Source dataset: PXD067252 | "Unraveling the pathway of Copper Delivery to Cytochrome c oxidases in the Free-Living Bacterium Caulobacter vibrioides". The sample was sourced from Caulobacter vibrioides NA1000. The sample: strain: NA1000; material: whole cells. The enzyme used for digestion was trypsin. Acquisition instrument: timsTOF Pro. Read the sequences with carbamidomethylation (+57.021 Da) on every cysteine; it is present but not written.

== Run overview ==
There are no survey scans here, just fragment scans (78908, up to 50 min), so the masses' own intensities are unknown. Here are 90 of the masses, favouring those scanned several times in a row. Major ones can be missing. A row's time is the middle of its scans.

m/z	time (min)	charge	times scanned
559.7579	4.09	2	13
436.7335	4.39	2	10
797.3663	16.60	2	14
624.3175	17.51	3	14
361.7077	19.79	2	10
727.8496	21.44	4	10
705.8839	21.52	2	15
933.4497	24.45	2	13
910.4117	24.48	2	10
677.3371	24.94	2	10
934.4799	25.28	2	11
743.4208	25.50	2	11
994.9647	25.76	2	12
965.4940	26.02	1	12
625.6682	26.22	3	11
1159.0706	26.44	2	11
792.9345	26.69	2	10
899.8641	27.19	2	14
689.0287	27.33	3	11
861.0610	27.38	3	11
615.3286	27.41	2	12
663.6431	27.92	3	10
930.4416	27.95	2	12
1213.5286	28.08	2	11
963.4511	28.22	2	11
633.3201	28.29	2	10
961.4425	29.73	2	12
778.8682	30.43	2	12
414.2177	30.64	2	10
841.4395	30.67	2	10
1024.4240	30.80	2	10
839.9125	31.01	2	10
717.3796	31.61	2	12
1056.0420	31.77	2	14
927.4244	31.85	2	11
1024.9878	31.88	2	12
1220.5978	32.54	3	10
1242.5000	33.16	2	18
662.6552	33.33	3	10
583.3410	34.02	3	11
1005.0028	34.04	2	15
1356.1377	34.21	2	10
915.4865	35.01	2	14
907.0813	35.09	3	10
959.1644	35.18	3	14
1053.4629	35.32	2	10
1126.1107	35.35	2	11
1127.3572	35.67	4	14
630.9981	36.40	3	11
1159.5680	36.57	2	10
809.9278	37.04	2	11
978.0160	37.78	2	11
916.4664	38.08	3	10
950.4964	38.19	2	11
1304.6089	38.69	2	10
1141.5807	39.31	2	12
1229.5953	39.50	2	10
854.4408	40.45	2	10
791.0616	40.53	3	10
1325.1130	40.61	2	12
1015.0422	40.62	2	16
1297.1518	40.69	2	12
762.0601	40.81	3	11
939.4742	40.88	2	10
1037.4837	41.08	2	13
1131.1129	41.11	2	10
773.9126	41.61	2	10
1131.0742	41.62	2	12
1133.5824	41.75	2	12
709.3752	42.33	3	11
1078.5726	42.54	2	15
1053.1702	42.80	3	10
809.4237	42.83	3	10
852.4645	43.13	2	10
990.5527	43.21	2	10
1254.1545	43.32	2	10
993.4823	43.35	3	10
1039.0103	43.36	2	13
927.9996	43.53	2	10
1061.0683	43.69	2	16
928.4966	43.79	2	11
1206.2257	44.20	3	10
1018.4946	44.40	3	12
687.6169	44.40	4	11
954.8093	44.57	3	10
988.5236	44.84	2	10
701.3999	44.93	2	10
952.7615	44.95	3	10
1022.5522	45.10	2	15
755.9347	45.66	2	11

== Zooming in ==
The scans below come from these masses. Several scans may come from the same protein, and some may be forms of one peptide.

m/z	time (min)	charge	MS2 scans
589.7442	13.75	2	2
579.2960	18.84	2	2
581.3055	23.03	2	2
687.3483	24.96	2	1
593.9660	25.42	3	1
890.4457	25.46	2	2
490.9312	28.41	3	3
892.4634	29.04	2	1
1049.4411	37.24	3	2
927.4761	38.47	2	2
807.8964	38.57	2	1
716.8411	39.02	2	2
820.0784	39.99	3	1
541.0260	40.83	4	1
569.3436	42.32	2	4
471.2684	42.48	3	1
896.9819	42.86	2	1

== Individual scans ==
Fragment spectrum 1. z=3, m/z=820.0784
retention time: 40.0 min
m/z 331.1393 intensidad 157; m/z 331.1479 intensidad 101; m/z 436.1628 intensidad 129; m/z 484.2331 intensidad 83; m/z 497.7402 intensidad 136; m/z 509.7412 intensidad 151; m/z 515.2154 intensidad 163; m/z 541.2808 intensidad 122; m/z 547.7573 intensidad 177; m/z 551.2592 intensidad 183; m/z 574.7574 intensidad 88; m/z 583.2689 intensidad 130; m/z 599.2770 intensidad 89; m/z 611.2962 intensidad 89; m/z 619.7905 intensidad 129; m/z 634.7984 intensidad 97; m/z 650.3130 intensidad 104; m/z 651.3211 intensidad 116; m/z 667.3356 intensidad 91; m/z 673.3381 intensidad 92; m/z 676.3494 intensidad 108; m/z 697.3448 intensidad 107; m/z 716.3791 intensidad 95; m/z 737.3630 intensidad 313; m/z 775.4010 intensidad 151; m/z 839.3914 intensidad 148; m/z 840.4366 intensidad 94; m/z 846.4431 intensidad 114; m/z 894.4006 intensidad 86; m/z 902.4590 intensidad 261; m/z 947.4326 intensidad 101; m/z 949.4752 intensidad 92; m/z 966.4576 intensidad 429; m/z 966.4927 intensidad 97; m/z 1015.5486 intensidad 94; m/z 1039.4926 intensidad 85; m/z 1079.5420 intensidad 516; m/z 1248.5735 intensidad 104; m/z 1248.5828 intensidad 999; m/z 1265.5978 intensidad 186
Peak labels:
b9^2: 547.7573
b10-NH3^2: 574.7574
b10^2: 583.2689
y5: 650.3130
y6: 737.3630
b14^2: 775.4010
b7: 894.4006
y9-CH4SO: 902.4590
y9: 966.4576
y10-CH4SO: 1015.5486
y10: 1079.5420
b11-H2O: 1248.5828
Best hit: FCDARPFVTATIIGATSM[Oxidation]DQLK
Est. probability: 0.90
Other possibilities: none
Protein: Tas protein (CCNA_03777, A0A0H3CEA3)

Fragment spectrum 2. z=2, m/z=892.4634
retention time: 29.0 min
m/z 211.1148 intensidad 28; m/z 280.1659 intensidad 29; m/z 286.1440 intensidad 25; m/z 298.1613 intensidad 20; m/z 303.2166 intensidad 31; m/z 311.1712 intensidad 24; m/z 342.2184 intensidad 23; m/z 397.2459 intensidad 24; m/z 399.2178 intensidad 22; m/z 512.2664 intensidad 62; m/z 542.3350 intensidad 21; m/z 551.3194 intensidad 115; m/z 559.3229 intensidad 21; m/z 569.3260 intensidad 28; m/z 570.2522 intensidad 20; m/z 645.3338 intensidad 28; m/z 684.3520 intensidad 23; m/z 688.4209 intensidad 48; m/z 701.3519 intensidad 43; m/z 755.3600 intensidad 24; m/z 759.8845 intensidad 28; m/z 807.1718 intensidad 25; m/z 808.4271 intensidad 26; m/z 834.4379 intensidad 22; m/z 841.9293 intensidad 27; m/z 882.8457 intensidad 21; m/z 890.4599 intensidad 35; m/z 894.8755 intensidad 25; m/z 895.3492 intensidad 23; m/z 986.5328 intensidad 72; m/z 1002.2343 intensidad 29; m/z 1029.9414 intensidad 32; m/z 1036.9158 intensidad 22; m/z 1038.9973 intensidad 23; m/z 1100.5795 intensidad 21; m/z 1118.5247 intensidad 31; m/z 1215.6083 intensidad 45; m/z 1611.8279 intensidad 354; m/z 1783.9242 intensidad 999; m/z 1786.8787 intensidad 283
Peak labels:
y2: 303.2166
int. PISV: 397.2459
b6-H2O: 551.3194
b6: 569.3260
b7: 684.3520
y13^2: 701.3519
y16^2: 841.9293
y9: 986.5328
y10: 1100.5795
y11: 1215.6083
y15: 1611.8279
prec: 1783.9242
Best hit: TAPISVDNPSDLEAARK
Est. probability: 0.90
Other possibilities: none
Protein: 3-deoxy-manno-octulosonate cytidylyltransferase (CCNA_03029, A0A0H3CB80)

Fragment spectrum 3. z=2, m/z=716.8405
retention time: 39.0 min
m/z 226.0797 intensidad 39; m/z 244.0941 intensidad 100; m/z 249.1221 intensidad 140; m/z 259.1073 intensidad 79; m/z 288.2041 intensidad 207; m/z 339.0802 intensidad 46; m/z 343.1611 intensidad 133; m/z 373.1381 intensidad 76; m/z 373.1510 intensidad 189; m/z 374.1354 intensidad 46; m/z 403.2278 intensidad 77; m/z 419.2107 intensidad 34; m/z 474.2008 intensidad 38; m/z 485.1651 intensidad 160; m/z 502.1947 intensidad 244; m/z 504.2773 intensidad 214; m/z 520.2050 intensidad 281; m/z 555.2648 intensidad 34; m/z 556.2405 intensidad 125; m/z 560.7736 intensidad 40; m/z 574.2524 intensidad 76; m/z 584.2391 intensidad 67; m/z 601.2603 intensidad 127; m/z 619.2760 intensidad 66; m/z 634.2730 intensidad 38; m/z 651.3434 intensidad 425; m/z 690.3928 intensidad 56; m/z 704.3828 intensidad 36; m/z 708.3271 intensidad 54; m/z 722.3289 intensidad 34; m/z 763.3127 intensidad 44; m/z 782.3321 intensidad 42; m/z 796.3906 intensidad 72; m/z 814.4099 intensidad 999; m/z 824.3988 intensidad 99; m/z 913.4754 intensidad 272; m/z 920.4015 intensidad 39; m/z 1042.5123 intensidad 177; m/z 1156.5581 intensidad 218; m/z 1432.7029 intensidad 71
Peak labels:
int. NE-H2O: 226.0797
int. NE: 244.0941
a2: 249.1221
b2-H2O: 259.1073
y2: 288.2041
int. NEV: 343.1611
b3-H2O: 373.1510
b3-NH3: 374.1354
y3: 403.2278
b4-H2O: 502.1947
y4: 504.2773
b4: 520.2050
b5-H2O: 601.2603
b5: 619.2760
y5: 651.3434
prec-NH3^2: 708.3271
b6: 782.3321
y6-H2O: 796.3906
y6: 814.4099
y7: 913.4754
y8: 1042.5123
y9: 1156.5581
Best hit: EFNEVYFTDLR
Est. probability: 0.99
Other possibilities: none
Protein: Acyl-CoA dehydrogenase (CCNA_02563, A0A0H3C9E8)

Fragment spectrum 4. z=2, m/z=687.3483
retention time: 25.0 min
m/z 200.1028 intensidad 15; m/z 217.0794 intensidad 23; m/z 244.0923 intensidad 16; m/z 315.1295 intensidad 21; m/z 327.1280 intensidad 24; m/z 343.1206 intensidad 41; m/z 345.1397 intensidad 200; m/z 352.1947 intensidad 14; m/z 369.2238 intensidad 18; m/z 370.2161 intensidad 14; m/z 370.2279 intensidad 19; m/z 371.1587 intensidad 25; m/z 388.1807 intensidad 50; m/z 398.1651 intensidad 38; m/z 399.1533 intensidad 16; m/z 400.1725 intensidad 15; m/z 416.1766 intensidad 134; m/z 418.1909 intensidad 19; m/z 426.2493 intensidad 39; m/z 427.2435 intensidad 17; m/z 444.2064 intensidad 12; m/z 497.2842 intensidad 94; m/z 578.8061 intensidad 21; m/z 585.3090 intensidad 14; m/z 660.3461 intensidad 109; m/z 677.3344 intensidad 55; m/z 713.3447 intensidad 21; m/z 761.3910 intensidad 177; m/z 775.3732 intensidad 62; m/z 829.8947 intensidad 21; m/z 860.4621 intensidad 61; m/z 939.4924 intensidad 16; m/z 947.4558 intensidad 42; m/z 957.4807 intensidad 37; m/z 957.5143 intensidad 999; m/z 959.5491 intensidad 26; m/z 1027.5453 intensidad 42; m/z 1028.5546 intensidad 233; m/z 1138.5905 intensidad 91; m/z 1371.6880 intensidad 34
Peak labels: none made
Best hit: no reliable match
Some peaks fit a peptide that may have been co-isolated: TDQAPVTYAGPPR (2+), giving b3 345.1397, y3 369.2238, b4 416.1766, y4 426.2493, y5 497.2842, y6 660.3461, b7 713.3447, y7 761.3910, y8 860.4621, y9 957.5143, y10 1028.5546

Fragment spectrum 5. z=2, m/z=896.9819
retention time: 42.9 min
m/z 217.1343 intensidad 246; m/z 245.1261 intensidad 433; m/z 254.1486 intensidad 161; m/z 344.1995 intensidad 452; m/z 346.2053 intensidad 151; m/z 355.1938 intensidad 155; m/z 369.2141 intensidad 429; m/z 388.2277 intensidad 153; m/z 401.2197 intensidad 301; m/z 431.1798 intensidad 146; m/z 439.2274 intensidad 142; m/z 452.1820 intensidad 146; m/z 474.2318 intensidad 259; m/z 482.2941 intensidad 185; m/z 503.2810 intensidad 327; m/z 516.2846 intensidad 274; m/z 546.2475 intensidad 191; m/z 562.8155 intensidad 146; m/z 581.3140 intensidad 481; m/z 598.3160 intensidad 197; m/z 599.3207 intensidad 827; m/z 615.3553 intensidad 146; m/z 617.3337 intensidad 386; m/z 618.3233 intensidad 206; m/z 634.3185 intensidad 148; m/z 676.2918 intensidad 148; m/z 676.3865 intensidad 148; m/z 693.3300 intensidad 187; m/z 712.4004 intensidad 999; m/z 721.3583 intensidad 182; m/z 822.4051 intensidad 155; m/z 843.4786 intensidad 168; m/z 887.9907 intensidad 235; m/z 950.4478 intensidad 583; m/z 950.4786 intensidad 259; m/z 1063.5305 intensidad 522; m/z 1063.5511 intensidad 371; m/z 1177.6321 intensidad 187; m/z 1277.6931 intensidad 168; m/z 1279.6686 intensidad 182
Peak labels:
a2: 217.1343
b2: 245.1261
b3: 344.1995
y4: 503.2810
b5: 516.2846
b6-H2O: 599.3207
b6: 617.3337
y5: 634.3185
b7-H2O: 712.4004
y6: 721.3583
y7: 822.4051
prec-H2O^2: 887.9907
y9: 950.4478
y10: 1063.5511
y12: 1277.6931
Best hit: PFVTATIIGATSMDQLK
Est. probability: 0.99
Other possibilities: none
Protein: Tas protein (CCNA_03777, A0A0H3CEA3)

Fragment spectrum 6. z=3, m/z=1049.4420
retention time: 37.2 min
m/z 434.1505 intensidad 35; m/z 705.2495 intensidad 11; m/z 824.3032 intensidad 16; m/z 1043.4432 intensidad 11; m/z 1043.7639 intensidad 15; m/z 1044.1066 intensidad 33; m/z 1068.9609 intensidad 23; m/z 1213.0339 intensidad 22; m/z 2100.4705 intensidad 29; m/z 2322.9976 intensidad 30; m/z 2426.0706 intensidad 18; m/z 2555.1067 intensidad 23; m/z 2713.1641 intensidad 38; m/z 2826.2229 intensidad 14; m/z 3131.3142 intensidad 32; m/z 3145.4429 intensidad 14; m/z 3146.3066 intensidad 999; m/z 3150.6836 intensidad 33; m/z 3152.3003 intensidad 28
Peak labels:
b3: 434.1505
b6-H2O: 705.2495
b7: 824.3032
prec-H2O^3: 1043.4432
prec-NH3^3: 1043.7639
prec-NH3^3 M+1: 1044.1066
y19^2: 1068.9609
y20: 2322.9976
y22: 2555.1067
y24: 2713.1641
y25: 2826.2229
prec: 3146.3066
Best hit: CCLGTMTWGSQNTEAEAHEQMDYALSR
Est. probability: 0.60
Other possibilities: none
Protein: Tas protein (CCNA_03777, A0A0H3CEA3), if the peptide is right

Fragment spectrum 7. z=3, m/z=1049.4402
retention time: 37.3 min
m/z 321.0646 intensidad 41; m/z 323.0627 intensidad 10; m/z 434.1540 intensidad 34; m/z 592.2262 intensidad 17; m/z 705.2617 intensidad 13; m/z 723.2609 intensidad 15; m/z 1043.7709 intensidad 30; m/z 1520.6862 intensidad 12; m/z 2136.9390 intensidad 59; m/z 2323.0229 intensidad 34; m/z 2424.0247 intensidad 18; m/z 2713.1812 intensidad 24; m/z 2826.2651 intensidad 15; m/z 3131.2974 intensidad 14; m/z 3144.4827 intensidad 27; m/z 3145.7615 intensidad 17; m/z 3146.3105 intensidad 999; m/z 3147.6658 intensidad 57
Peak labels:
b3: 434.1540
b5: 592.2262
b6-H2O: 705.2617
b6: 723.2609
prec-NH3^3: 1043.7709
y13: 1520.6862
y19: 2136.9390
y20: 2323.0229
y24: 2713.1812
y25: 2826.2651
prec: 3146.3105
Best hit: CCLGTMTWGSQNTEAEAHEQMDYALSR
Est. probability: 0.90
Other possibilities: none
Protein: Tas protein (CCNA_03777, A0A0H3CEA3)

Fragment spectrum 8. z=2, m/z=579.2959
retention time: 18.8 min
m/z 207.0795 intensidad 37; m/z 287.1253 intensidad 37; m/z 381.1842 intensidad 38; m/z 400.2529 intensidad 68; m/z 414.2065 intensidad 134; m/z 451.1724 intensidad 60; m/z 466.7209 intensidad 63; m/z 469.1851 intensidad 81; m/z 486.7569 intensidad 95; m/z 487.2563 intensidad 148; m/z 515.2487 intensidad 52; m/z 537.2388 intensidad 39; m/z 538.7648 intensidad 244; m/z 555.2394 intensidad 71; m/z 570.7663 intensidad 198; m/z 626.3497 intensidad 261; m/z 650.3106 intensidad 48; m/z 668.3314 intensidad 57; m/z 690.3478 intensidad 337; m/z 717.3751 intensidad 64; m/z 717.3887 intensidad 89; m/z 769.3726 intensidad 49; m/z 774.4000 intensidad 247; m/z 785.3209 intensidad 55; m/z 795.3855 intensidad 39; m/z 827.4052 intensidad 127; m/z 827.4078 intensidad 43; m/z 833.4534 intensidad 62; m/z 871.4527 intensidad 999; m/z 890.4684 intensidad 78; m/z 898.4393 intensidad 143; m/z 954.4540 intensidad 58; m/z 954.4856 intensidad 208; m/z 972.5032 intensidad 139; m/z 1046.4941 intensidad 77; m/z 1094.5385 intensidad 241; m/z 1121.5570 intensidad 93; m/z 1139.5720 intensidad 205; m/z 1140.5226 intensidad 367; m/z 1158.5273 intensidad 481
Peak labels:
y10^2: 486.7569
int. PGPESS: 555.2394
y7: 717.3751
y8: 774.4000
y9: 871.4527
b10: 954.4540
y10-H2O: 954.4856
y10: 972.5032
Best hit: GQTPGPESSIGK
Est. probability: 0.90
Other possibilities: none
Protein: Acyl-CoA dehydrogenase (CCNA_02563, A0A0H3C9E8)

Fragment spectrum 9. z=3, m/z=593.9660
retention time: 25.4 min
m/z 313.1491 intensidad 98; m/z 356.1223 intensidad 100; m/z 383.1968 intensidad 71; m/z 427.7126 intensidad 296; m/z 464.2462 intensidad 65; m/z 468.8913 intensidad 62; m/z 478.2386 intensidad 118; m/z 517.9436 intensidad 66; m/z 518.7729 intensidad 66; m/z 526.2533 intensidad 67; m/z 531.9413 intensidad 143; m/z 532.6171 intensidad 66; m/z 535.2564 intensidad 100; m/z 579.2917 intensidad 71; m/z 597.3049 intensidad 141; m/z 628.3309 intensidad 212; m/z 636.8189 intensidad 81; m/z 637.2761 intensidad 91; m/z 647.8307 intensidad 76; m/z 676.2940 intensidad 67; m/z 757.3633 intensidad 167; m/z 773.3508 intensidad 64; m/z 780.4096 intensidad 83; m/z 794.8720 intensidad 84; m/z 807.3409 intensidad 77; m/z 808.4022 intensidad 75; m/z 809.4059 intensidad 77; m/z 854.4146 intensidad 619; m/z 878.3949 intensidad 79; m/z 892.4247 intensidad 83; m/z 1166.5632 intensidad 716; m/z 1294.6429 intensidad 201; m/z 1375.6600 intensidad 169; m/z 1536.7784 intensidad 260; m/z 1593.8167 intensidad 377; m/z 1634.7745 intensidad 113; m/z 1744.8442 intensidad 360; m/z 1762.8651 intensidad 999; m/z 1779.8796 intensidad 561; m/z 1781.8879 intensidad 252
Peak labels:
int. PNT: 313.1491
y8^2: 427.7126
y9^2: 478.2386
y10-H2O^2: 526.2533
y15^3: 531.9413
y10^2: 535.2564
b5-NH3: 597.3049
y6: 628.3309
int. PEHMAA: 637.2761
y12^2: 647.8307
y7: 757.3633
b14-NH3^2: 773.3508
b7-NH3: 808.4022
b7-NH3 M+1: 809.4059
y8: 854.4146
y11: 1166.5632
y12: 1294.6429
y14: 1536.7784
y15: 1593.8167
prec: 1779.8796
Best hit: WGELKPNTPEHMAAAK
Est. probability: 0.99
Other possibilities: none
Protein: Acyl-CoA dehydrogenase (CCNA_02563, A0A0H3C9E8)

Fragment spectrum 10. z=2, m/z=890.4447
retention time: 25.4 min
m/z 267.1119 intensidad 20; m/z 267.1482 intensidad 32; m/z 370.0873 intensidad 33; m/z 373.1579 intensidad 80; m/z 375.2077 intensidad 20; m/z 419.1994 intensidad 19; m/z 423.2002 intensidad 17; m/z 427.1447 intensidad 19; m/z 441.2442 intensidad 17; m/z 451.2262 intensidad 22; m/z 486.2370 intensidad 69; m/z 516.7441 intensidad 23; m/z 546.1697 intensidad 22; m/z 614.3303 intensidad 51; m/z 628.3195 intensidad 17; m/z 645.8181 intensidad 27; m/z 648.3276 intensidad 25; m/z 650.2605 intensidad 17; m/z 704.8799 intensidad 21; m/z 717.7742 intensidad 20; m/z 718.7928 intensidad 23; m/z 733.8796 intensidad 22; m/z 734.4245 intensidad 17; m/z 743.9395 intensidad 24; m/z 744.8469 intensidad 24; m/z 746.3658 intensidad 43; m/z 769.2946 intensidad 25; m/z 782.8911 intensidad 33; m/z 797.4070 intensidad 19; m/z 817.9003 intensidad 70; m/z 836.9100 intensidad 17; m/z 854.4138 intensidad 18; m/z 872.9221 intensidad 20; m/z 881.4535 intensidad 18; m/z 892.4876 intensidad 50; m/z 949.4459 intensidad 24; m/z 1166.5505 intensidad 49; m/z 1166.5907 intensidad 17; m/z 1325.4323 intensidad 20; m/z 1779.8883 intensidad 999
The same neutral mass as scan 9, at another charge and at about the same time. The peaks in common include that scan's y6, y8 and y11.
Peak labels:
b3: 373.1579
y8-NH3^2: 419.1994
b4: 486.2370
b5: 614.3303
y6: 628.3195
b13^2: 746.3658
y15^2: 797.4070
y8: 854.4138
prec-H2O^2: 881.4535
y11: 1166.5505
prec: 1779.8883
Best hit: WGELKPNTPEHMAAAK
Est. probability: 0.90
Other possibilities: none
Protein: Acyl-CoA dehydrogenase (CCNA_02563, A0A0H3C9E8)

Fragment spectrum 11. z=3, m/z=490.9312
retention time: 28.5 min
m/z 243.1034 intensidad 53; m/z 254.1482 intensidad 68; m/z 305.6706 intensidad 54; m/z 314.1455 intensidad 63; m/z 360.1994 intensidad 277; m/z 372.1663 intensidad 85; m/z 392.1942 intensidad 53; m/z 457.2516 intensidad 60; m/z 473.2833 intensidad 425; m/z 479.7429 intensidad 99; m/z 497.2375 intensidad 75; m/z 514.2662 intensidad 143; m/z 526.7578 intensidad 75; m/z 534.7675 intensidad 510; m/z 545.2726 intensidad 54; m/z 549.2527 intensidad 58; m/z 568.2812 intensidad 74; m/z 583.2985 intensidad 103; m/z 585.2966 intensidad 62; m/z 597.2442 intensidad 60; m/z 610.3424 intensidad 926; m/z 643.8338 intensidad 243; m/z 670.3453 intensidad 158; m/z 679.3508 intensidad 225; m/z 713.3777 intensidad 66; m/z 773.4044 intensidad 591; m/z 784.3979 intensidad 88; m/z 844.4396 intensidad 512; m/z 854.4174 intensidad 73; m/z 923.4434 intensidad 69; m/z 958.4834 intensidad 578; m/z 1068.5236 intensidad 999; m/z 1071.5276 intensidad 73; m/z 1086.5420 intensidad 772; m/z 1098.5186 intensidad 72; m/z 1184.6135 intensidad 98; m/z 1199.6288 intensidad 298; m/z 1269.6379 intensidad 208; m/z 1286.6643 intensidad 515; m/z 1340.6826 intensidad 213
Peak labels:
b3-H2O: 254.1482
y5^2: 305.6706
int. QNA: 314.1455
y3: 360.1994
int. AYH: 372.1663
y4: 473.2833
y8^2: 479.7429
b11-NH3^2: 583.2985
y5: 610.3424
y11^2: 643.8338
y12-H2O^2: 670.3453
y12^2: 679.3508
y6: 773.4044
y7: 844.4396
y8: 958.4834
y9: 1086.5420
y10: 1199.6288
y11-NH3: 1269.6379
y11: 1286.6643
y12-NH3: 1340.6826
Best hit: IASIQNAYHLANR
Est. probability: 0.99
Other possibilities: none
Protein: Tas protein (CCNA_03777, A0A0H3CEA3)

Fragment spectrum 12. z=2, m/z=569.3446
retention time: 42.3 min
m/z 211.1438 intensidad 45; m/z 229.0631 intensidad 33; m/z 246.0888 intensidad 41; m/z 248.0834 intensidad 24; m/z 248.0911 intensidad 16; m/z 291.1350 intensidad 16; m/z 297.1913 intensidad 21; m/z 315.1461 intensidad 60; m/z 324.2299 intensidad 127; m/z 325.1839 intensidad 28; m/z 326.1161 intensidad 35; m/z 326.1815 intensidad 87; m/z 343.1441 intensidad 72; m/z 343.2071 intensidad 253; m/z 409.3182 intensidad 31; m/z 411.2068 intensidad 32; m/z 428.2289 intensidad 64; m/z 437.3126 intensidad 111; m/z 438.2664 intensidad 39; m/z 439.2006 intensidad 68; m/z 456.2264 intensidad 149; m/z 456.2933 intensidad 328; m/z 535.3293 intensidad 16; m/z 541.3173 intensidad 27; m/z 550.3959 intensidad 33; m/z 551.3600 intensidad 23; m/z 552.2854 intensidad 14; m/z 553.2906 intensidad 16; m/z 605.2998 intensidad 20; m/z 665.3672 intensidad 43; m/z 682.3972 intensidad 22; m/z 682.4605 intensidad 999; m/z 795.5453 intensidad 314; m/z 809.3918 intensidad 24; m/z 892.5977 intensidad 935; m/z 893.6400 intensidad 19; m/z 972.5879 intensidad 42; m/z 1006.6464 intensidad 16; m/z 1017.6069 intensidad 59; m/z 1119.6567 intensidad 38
Peak labels:
int. PL: 211.1438
b2-NH3: 229.0631
b2: 246.0888
a3: 315.1461
int. PLI: 324.2299
b3-NH3: 326.1161
y3-NH3: 326.1815
b3: 343.1441
y3: 343.2071
int. PLIL: 437.3126
b4-NH3: 439.2006
b4: 456.2264
y4: 456.2933
int. PLILI: 550.3959
b5-NH3: 552.2854
b6-NH3: 665.3672
b6: 682.3972
y6: 682.4605
y7: 795.5453
y8: 892.5977
y9: 1006.6464
Best hit: MNPLILIPAR
Est. probability: 0.99
Other possibilities: none
Protein: 3-deoxy-manno-octulosonate cytidylyltransferase (CCNA_03029, A0A0H3CB80)

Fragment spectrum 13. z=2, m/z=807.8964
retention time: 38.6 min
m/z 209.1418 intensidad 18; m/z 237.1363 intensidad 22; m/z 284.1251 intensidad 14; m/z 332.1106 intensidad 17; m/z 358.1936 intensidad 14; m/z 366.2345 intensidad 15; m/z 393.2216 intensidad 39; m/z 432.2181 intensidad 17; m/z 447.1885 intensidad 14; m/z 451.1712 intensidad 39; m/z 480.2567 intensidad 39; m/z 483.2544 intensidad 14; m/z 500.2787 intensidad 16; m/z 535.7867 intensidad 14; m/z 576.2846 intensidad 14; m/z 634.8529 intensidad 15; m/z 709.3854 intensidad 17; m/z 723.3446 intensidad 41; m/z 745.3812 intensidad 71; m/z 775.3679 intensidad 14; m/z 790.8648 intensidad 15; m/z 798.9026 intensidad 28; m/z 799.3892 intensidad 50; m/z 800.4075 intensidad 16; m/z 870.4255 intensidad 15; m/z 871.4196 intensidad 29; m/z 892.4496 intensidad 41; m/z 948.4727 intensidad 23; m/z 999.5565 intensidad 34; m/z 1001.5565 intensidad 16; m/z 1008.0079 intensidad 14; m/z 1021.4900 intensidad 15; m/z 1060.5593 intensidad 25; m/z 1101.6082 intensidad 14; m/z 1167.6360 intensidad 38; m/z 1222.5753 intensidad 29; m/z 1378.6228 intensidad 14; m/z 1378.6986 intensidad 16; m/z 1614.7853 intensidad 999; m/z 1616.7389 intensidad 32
Peak labels:
a2: 209.1418
b2: 237.1363
b4: 393.2216
b5: 480.2567
b6-H2O: 576.2846
b7: 723.3446
y6: 745.3812
prec-H2O^2: 798.9026
prec-NH3^2: 799.3892
b8: 870.4255
y7: 892.4496
y8: 1021.4900
y10: 1222.5753
prec: 1614.7853
Best hit: HVGVSNEFPWGVMR
Est. probability: 0.90
Other possibilities: none
Protein: Tas protein (CCNA_03777, A0A0H3CEA3)

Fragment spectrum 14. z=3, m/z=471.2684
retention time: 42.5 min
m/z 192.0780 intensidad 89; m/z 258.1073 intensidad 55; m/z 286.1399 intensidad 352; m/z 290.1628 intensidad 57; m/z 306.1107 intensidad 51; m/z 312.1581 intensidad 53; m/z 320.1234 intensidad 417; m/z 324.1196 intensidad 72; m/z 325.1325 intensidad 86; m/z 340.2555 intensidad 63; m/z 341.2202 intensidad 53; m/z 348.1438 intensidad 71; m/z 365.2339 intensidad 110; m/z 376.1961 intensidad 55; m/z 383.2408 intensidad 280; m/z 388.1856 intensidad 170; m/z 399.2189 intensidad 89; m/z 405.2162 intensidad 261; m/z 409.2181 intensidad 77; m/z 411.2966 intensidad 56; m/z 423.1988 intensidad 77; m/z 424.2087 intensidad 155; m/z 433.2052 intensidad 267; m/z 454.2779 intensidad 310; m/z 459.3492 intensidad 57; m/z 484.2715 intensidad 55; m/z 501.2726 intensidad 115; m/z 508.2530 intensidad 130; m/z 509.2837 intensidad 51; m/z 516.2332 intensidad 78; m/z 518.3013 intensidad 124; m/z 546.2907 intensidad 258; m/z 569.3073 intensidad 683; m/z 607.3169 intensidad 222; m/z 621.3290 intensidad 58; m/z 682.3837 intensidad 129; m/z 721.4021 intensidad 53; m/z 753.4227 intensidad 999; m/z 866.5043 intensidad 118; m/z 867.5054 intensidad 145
Peak labels:
int. GDI: 286.1399
b3: 320.1234
int. ILL: 340.2555
y3: 383.2408
int. ILLA: 411.2966
int. DAHV: 423.1988
b4: 433.2052
y4: 454.2779
b5: 546.2907
y5: 569.3073
y6: 682.3837
y7: 753.4227
y8: 866.5043
Best hit: FGDILLALDAHVK
Est. probability: 0.99
Other possibilities: none
Protein: Tas protein (CCNA_03777, A0A0H3CEA3)

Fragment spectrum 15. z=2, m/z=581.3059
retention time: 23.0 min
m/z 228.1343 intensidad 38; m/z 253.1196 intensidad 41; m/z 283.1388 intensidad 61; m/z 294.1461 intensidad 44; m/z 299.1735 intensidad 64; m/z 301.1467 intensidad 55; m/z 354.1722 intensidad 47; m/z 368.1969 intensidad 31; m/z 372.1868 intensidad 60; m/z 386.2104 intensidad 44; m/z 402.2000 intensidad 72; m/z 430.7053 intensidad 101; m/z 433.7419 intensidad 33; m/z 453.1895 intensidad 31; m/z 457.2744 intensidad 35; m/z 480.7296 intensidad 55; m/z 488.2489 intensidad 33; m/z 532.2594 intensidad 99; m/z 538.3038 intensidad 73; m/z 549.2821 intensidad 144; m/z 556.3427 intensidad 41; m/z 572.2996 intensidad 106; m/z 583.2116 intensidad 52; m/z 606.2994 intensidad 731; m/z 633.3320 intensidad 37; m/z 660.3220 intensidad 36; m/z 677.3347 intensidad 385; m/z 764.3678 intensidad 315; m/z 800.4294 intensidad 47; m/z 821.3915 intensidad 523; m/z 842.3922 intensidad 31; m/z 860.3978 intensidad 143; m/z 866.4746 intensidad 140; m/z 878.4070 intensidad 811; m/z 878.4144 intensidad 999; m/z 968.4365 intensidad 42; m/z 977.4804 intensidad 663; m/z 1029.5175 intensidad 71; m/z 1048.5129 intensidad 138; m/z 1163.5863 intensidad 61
Peak labels:
int. AVG: 228.1343
y8-H2O^2: 402.2000
y9-H2O^2: 430.7053
y10-NH3^2: 480.7296
y4-NH3: 532.2594
b7-H2O: 538.3038
y4: 549.2821
prec-H2O^2: 572.2996
y5: 606.2994
y6: 677.3347
y7: 764.3678
y8: 821.3915
y9-H2O: 860.3978
y9: 878.4144
y10: 977.4804
y11: 1048.5129
Best hit: LAVGGSAGPNYR
Est. probability: 0.99
Other possibilities: none
Protein: Acyl-CoA dehydrogenase (CCNA_02563, A0A0H3C9E8)

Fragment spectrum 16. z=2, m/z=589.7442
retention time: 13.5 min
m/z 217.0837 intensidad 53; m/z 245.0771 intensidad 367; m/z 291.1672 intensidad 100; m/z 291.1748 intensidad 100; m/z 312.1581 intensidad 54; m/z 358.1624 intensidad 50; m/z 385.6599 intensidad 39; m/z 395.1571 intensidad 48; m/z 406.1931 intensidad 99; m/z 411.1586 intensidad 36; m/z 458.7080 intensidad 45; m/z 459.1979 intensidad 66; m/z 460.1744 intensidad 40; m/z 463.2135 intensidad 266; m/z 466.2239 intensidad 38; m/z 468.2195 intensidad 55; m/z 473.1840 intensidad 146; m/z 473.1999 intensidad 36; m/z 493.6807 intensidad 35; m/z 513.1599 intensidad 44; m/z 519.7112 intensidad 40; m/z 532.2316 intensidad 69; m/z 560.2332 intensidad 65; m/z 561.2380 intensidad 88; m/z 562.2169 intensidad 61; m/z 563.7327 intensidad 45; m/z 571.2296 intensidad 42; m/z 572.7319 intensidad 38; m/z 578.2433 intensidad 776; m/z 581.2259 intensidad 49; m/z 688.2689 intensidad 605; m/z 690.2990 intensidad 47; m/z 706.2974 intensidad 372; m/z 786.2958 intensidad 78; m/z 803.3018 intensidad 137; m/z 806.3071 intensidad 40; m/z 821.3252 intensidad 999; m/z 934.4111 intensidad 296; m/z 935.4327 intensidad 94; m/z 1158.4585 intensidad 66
Peak labels: none made
Best hit: no confident match
Some peaks fit a peptide that may have been co-isolated: DELDQNGDGSK (2+), giving b2 245.0771, y3 291.1672, b3 358.1624, y4 406.1931, y5 463.2135, b4 473.1840

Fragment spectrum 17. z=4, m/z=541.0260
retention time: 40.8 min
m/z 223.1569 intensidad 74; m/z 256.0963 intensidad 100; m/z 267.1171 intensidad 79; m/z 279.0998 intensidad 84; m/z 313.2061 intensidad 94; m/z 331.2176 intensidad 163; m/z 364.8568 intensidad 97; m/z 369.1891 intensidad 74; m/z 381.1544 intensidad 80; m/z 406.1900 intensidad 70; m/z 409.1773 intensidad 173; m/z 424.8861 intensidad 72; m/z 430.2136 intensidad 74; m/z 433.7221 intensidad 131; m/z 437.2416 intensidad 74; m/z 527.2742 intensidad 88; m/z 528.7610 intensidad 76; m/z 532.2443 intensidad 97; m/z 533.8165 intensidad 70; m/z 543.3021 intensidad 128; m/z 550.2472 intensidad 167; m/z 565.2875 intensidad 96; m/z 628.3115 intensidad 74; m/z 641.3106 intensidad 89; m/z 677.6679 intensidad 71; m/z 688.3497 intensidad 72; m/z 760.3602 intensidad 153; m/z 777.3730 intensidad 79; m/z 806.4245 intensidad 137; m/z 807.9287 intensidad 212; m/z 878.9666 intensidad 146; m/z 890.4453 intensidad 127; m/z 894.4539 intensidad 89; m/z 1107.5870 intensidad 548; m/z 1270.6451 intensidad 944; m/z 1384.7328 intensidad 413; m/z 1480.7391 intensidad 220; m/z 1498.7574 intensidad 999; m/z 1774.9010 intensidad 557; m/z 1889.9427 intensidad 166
Peak labels:
int. DY: 279.0998
y2: 331.2176
int. PDR: 369.1891
y6^2: 433.7221
b5-H2O: 532.2443
y4: 543.3021
b5: 550.2472
int. QLHW: 565.2875
b7-H2O: 760.3602
y12^2: 806.4245
y13-H2O^2: 878.9666
y8: 1107.5870
y9: 1270.6451
y11-H2O: 1480.7391
y11: 1498.7574
y13: 1774.9010
y14: 1889.9427
Best hit: LGTDYLDLYQLHWPDRR
Est. probability: 0.99
Other possibilities: none
Protein: Tas protein (CCNA_03777, A0A0H3CEA3)

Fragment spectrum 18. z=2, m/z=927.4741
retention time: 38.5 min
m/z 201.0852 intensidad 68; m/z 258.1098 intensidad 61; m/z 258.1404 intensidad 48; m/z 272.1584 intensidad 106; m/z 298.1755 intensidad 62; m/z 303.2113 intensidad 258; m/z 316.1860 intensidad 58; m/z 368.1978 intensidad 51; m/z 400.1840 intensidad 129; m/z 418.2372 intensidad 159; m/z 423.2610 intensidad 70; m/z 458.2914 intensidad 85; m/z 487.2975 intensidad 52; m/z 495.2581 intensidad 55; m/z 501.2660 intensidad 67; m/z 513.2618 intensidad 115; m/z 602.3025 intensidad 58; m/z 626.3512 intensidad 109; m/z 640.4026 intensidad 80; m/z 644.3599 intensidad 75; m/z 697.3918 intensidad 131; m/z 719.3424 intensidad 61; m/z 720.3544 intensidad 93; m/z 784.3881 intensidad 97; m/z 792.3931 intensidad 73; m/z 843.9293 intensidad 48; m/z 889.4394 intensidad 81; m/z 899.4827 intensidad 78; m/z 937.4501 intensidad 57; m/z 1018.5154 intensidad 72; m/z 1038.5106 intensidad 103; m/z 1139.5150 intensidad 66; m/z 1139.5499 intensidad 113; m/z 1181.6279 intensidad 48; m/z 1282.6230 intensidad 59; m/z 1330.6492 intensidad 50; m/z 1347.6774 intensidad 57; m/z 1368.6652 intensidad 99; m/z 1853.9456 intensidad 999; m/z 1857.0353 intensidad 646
Peak labels: none made
Best hit: not identified

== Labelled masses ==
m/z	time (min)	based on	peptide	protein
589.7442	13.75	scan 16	not assigned	-
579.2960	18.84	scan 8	GQTPGPESSIGK	Acyl-CoA dehydrogenase (A0A0H3C9E8)
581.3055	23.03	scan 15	LAVGGSAGPNYR	Acyl-CoA dehydrogenase (A0A0H3C9E8)
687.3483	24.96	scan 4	not assigned	-
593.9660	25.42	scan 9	WGELKPNTPEHMAAAK	Acyl-CoA dehydrogenase (A0A0H3C9E8)
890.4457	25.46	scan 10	WGELKPNTPEHMAAAK	Acyl-CoA dehydrogenase (A0A0H3C9E8)
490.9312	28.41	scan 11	IASIQNAYHLANR	Tas protein (A0A0H3CEA3)
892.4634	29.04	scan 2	TAPISVDNPSDLEAARK	3-deoxy-manno-octulosonate cytidylyltransferase (A0A0H3CB80)
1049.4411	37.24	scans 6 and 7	CCLGTMTWGSQNTEAEAHEQMDYALSR	Tas protein (A0A0H3CEA3)
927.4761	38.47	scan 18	not assigned	-
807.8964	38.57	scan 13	HVGVSNEFPWGVMR	Tas protein (A0A0H3CEA3)
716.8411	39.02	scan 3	EFNEVYFTDLR	Acyl-CoA dehydrogenase (A0A0H3C9E8)
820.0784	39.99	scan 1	FCDARPFVTATIIGATSM[Oxidation]DQLK	Tas protein (A0A0H3CEA3)
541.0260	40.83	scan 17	LGTDYLDLYQLHWPDRR	Tas protein (A0A0H3CEA3)
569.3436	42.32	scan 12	MNPLILIPAR	3-deoxy-manno-octulosonate cytidylyltransferase (A0A0H3CB80)
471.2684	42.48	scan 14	FGDILLALDAHVK	Tas protein (A0A0H3CEA3)
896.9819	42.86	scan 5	PFVTATIIGATSMDQLK	Tas protein (A0A0H3CEA3)

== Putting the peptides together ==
- Scans 1, 5, 7, 11, 13, 14 and 17: 7 peptides of Tas protein (CCNA_03777, A0A0H3CEA3). These scans cover residues 16-42, 126-142, 161-173, 179-192, 205-217 and 299-320 of its 350 residues. Scan 6 may belong here too.
- Scans 2 and 12: 2 peptides of 3-deoxy-manno-octulosonate cytidylyltransferase (CCNA_03029, A0A0H3CB80). These scans cover residues 1-10 and 223-239 of its 245 residues.
- Scans 3, 8, 9, 10 and 15: 4 peptides of Acyl-CoA dehydrogenase (CCNA_02563, A0A0H3C9E8). These scans cover residues 31-46, 213-223, 249-260 and 310-321 of its 407 residues.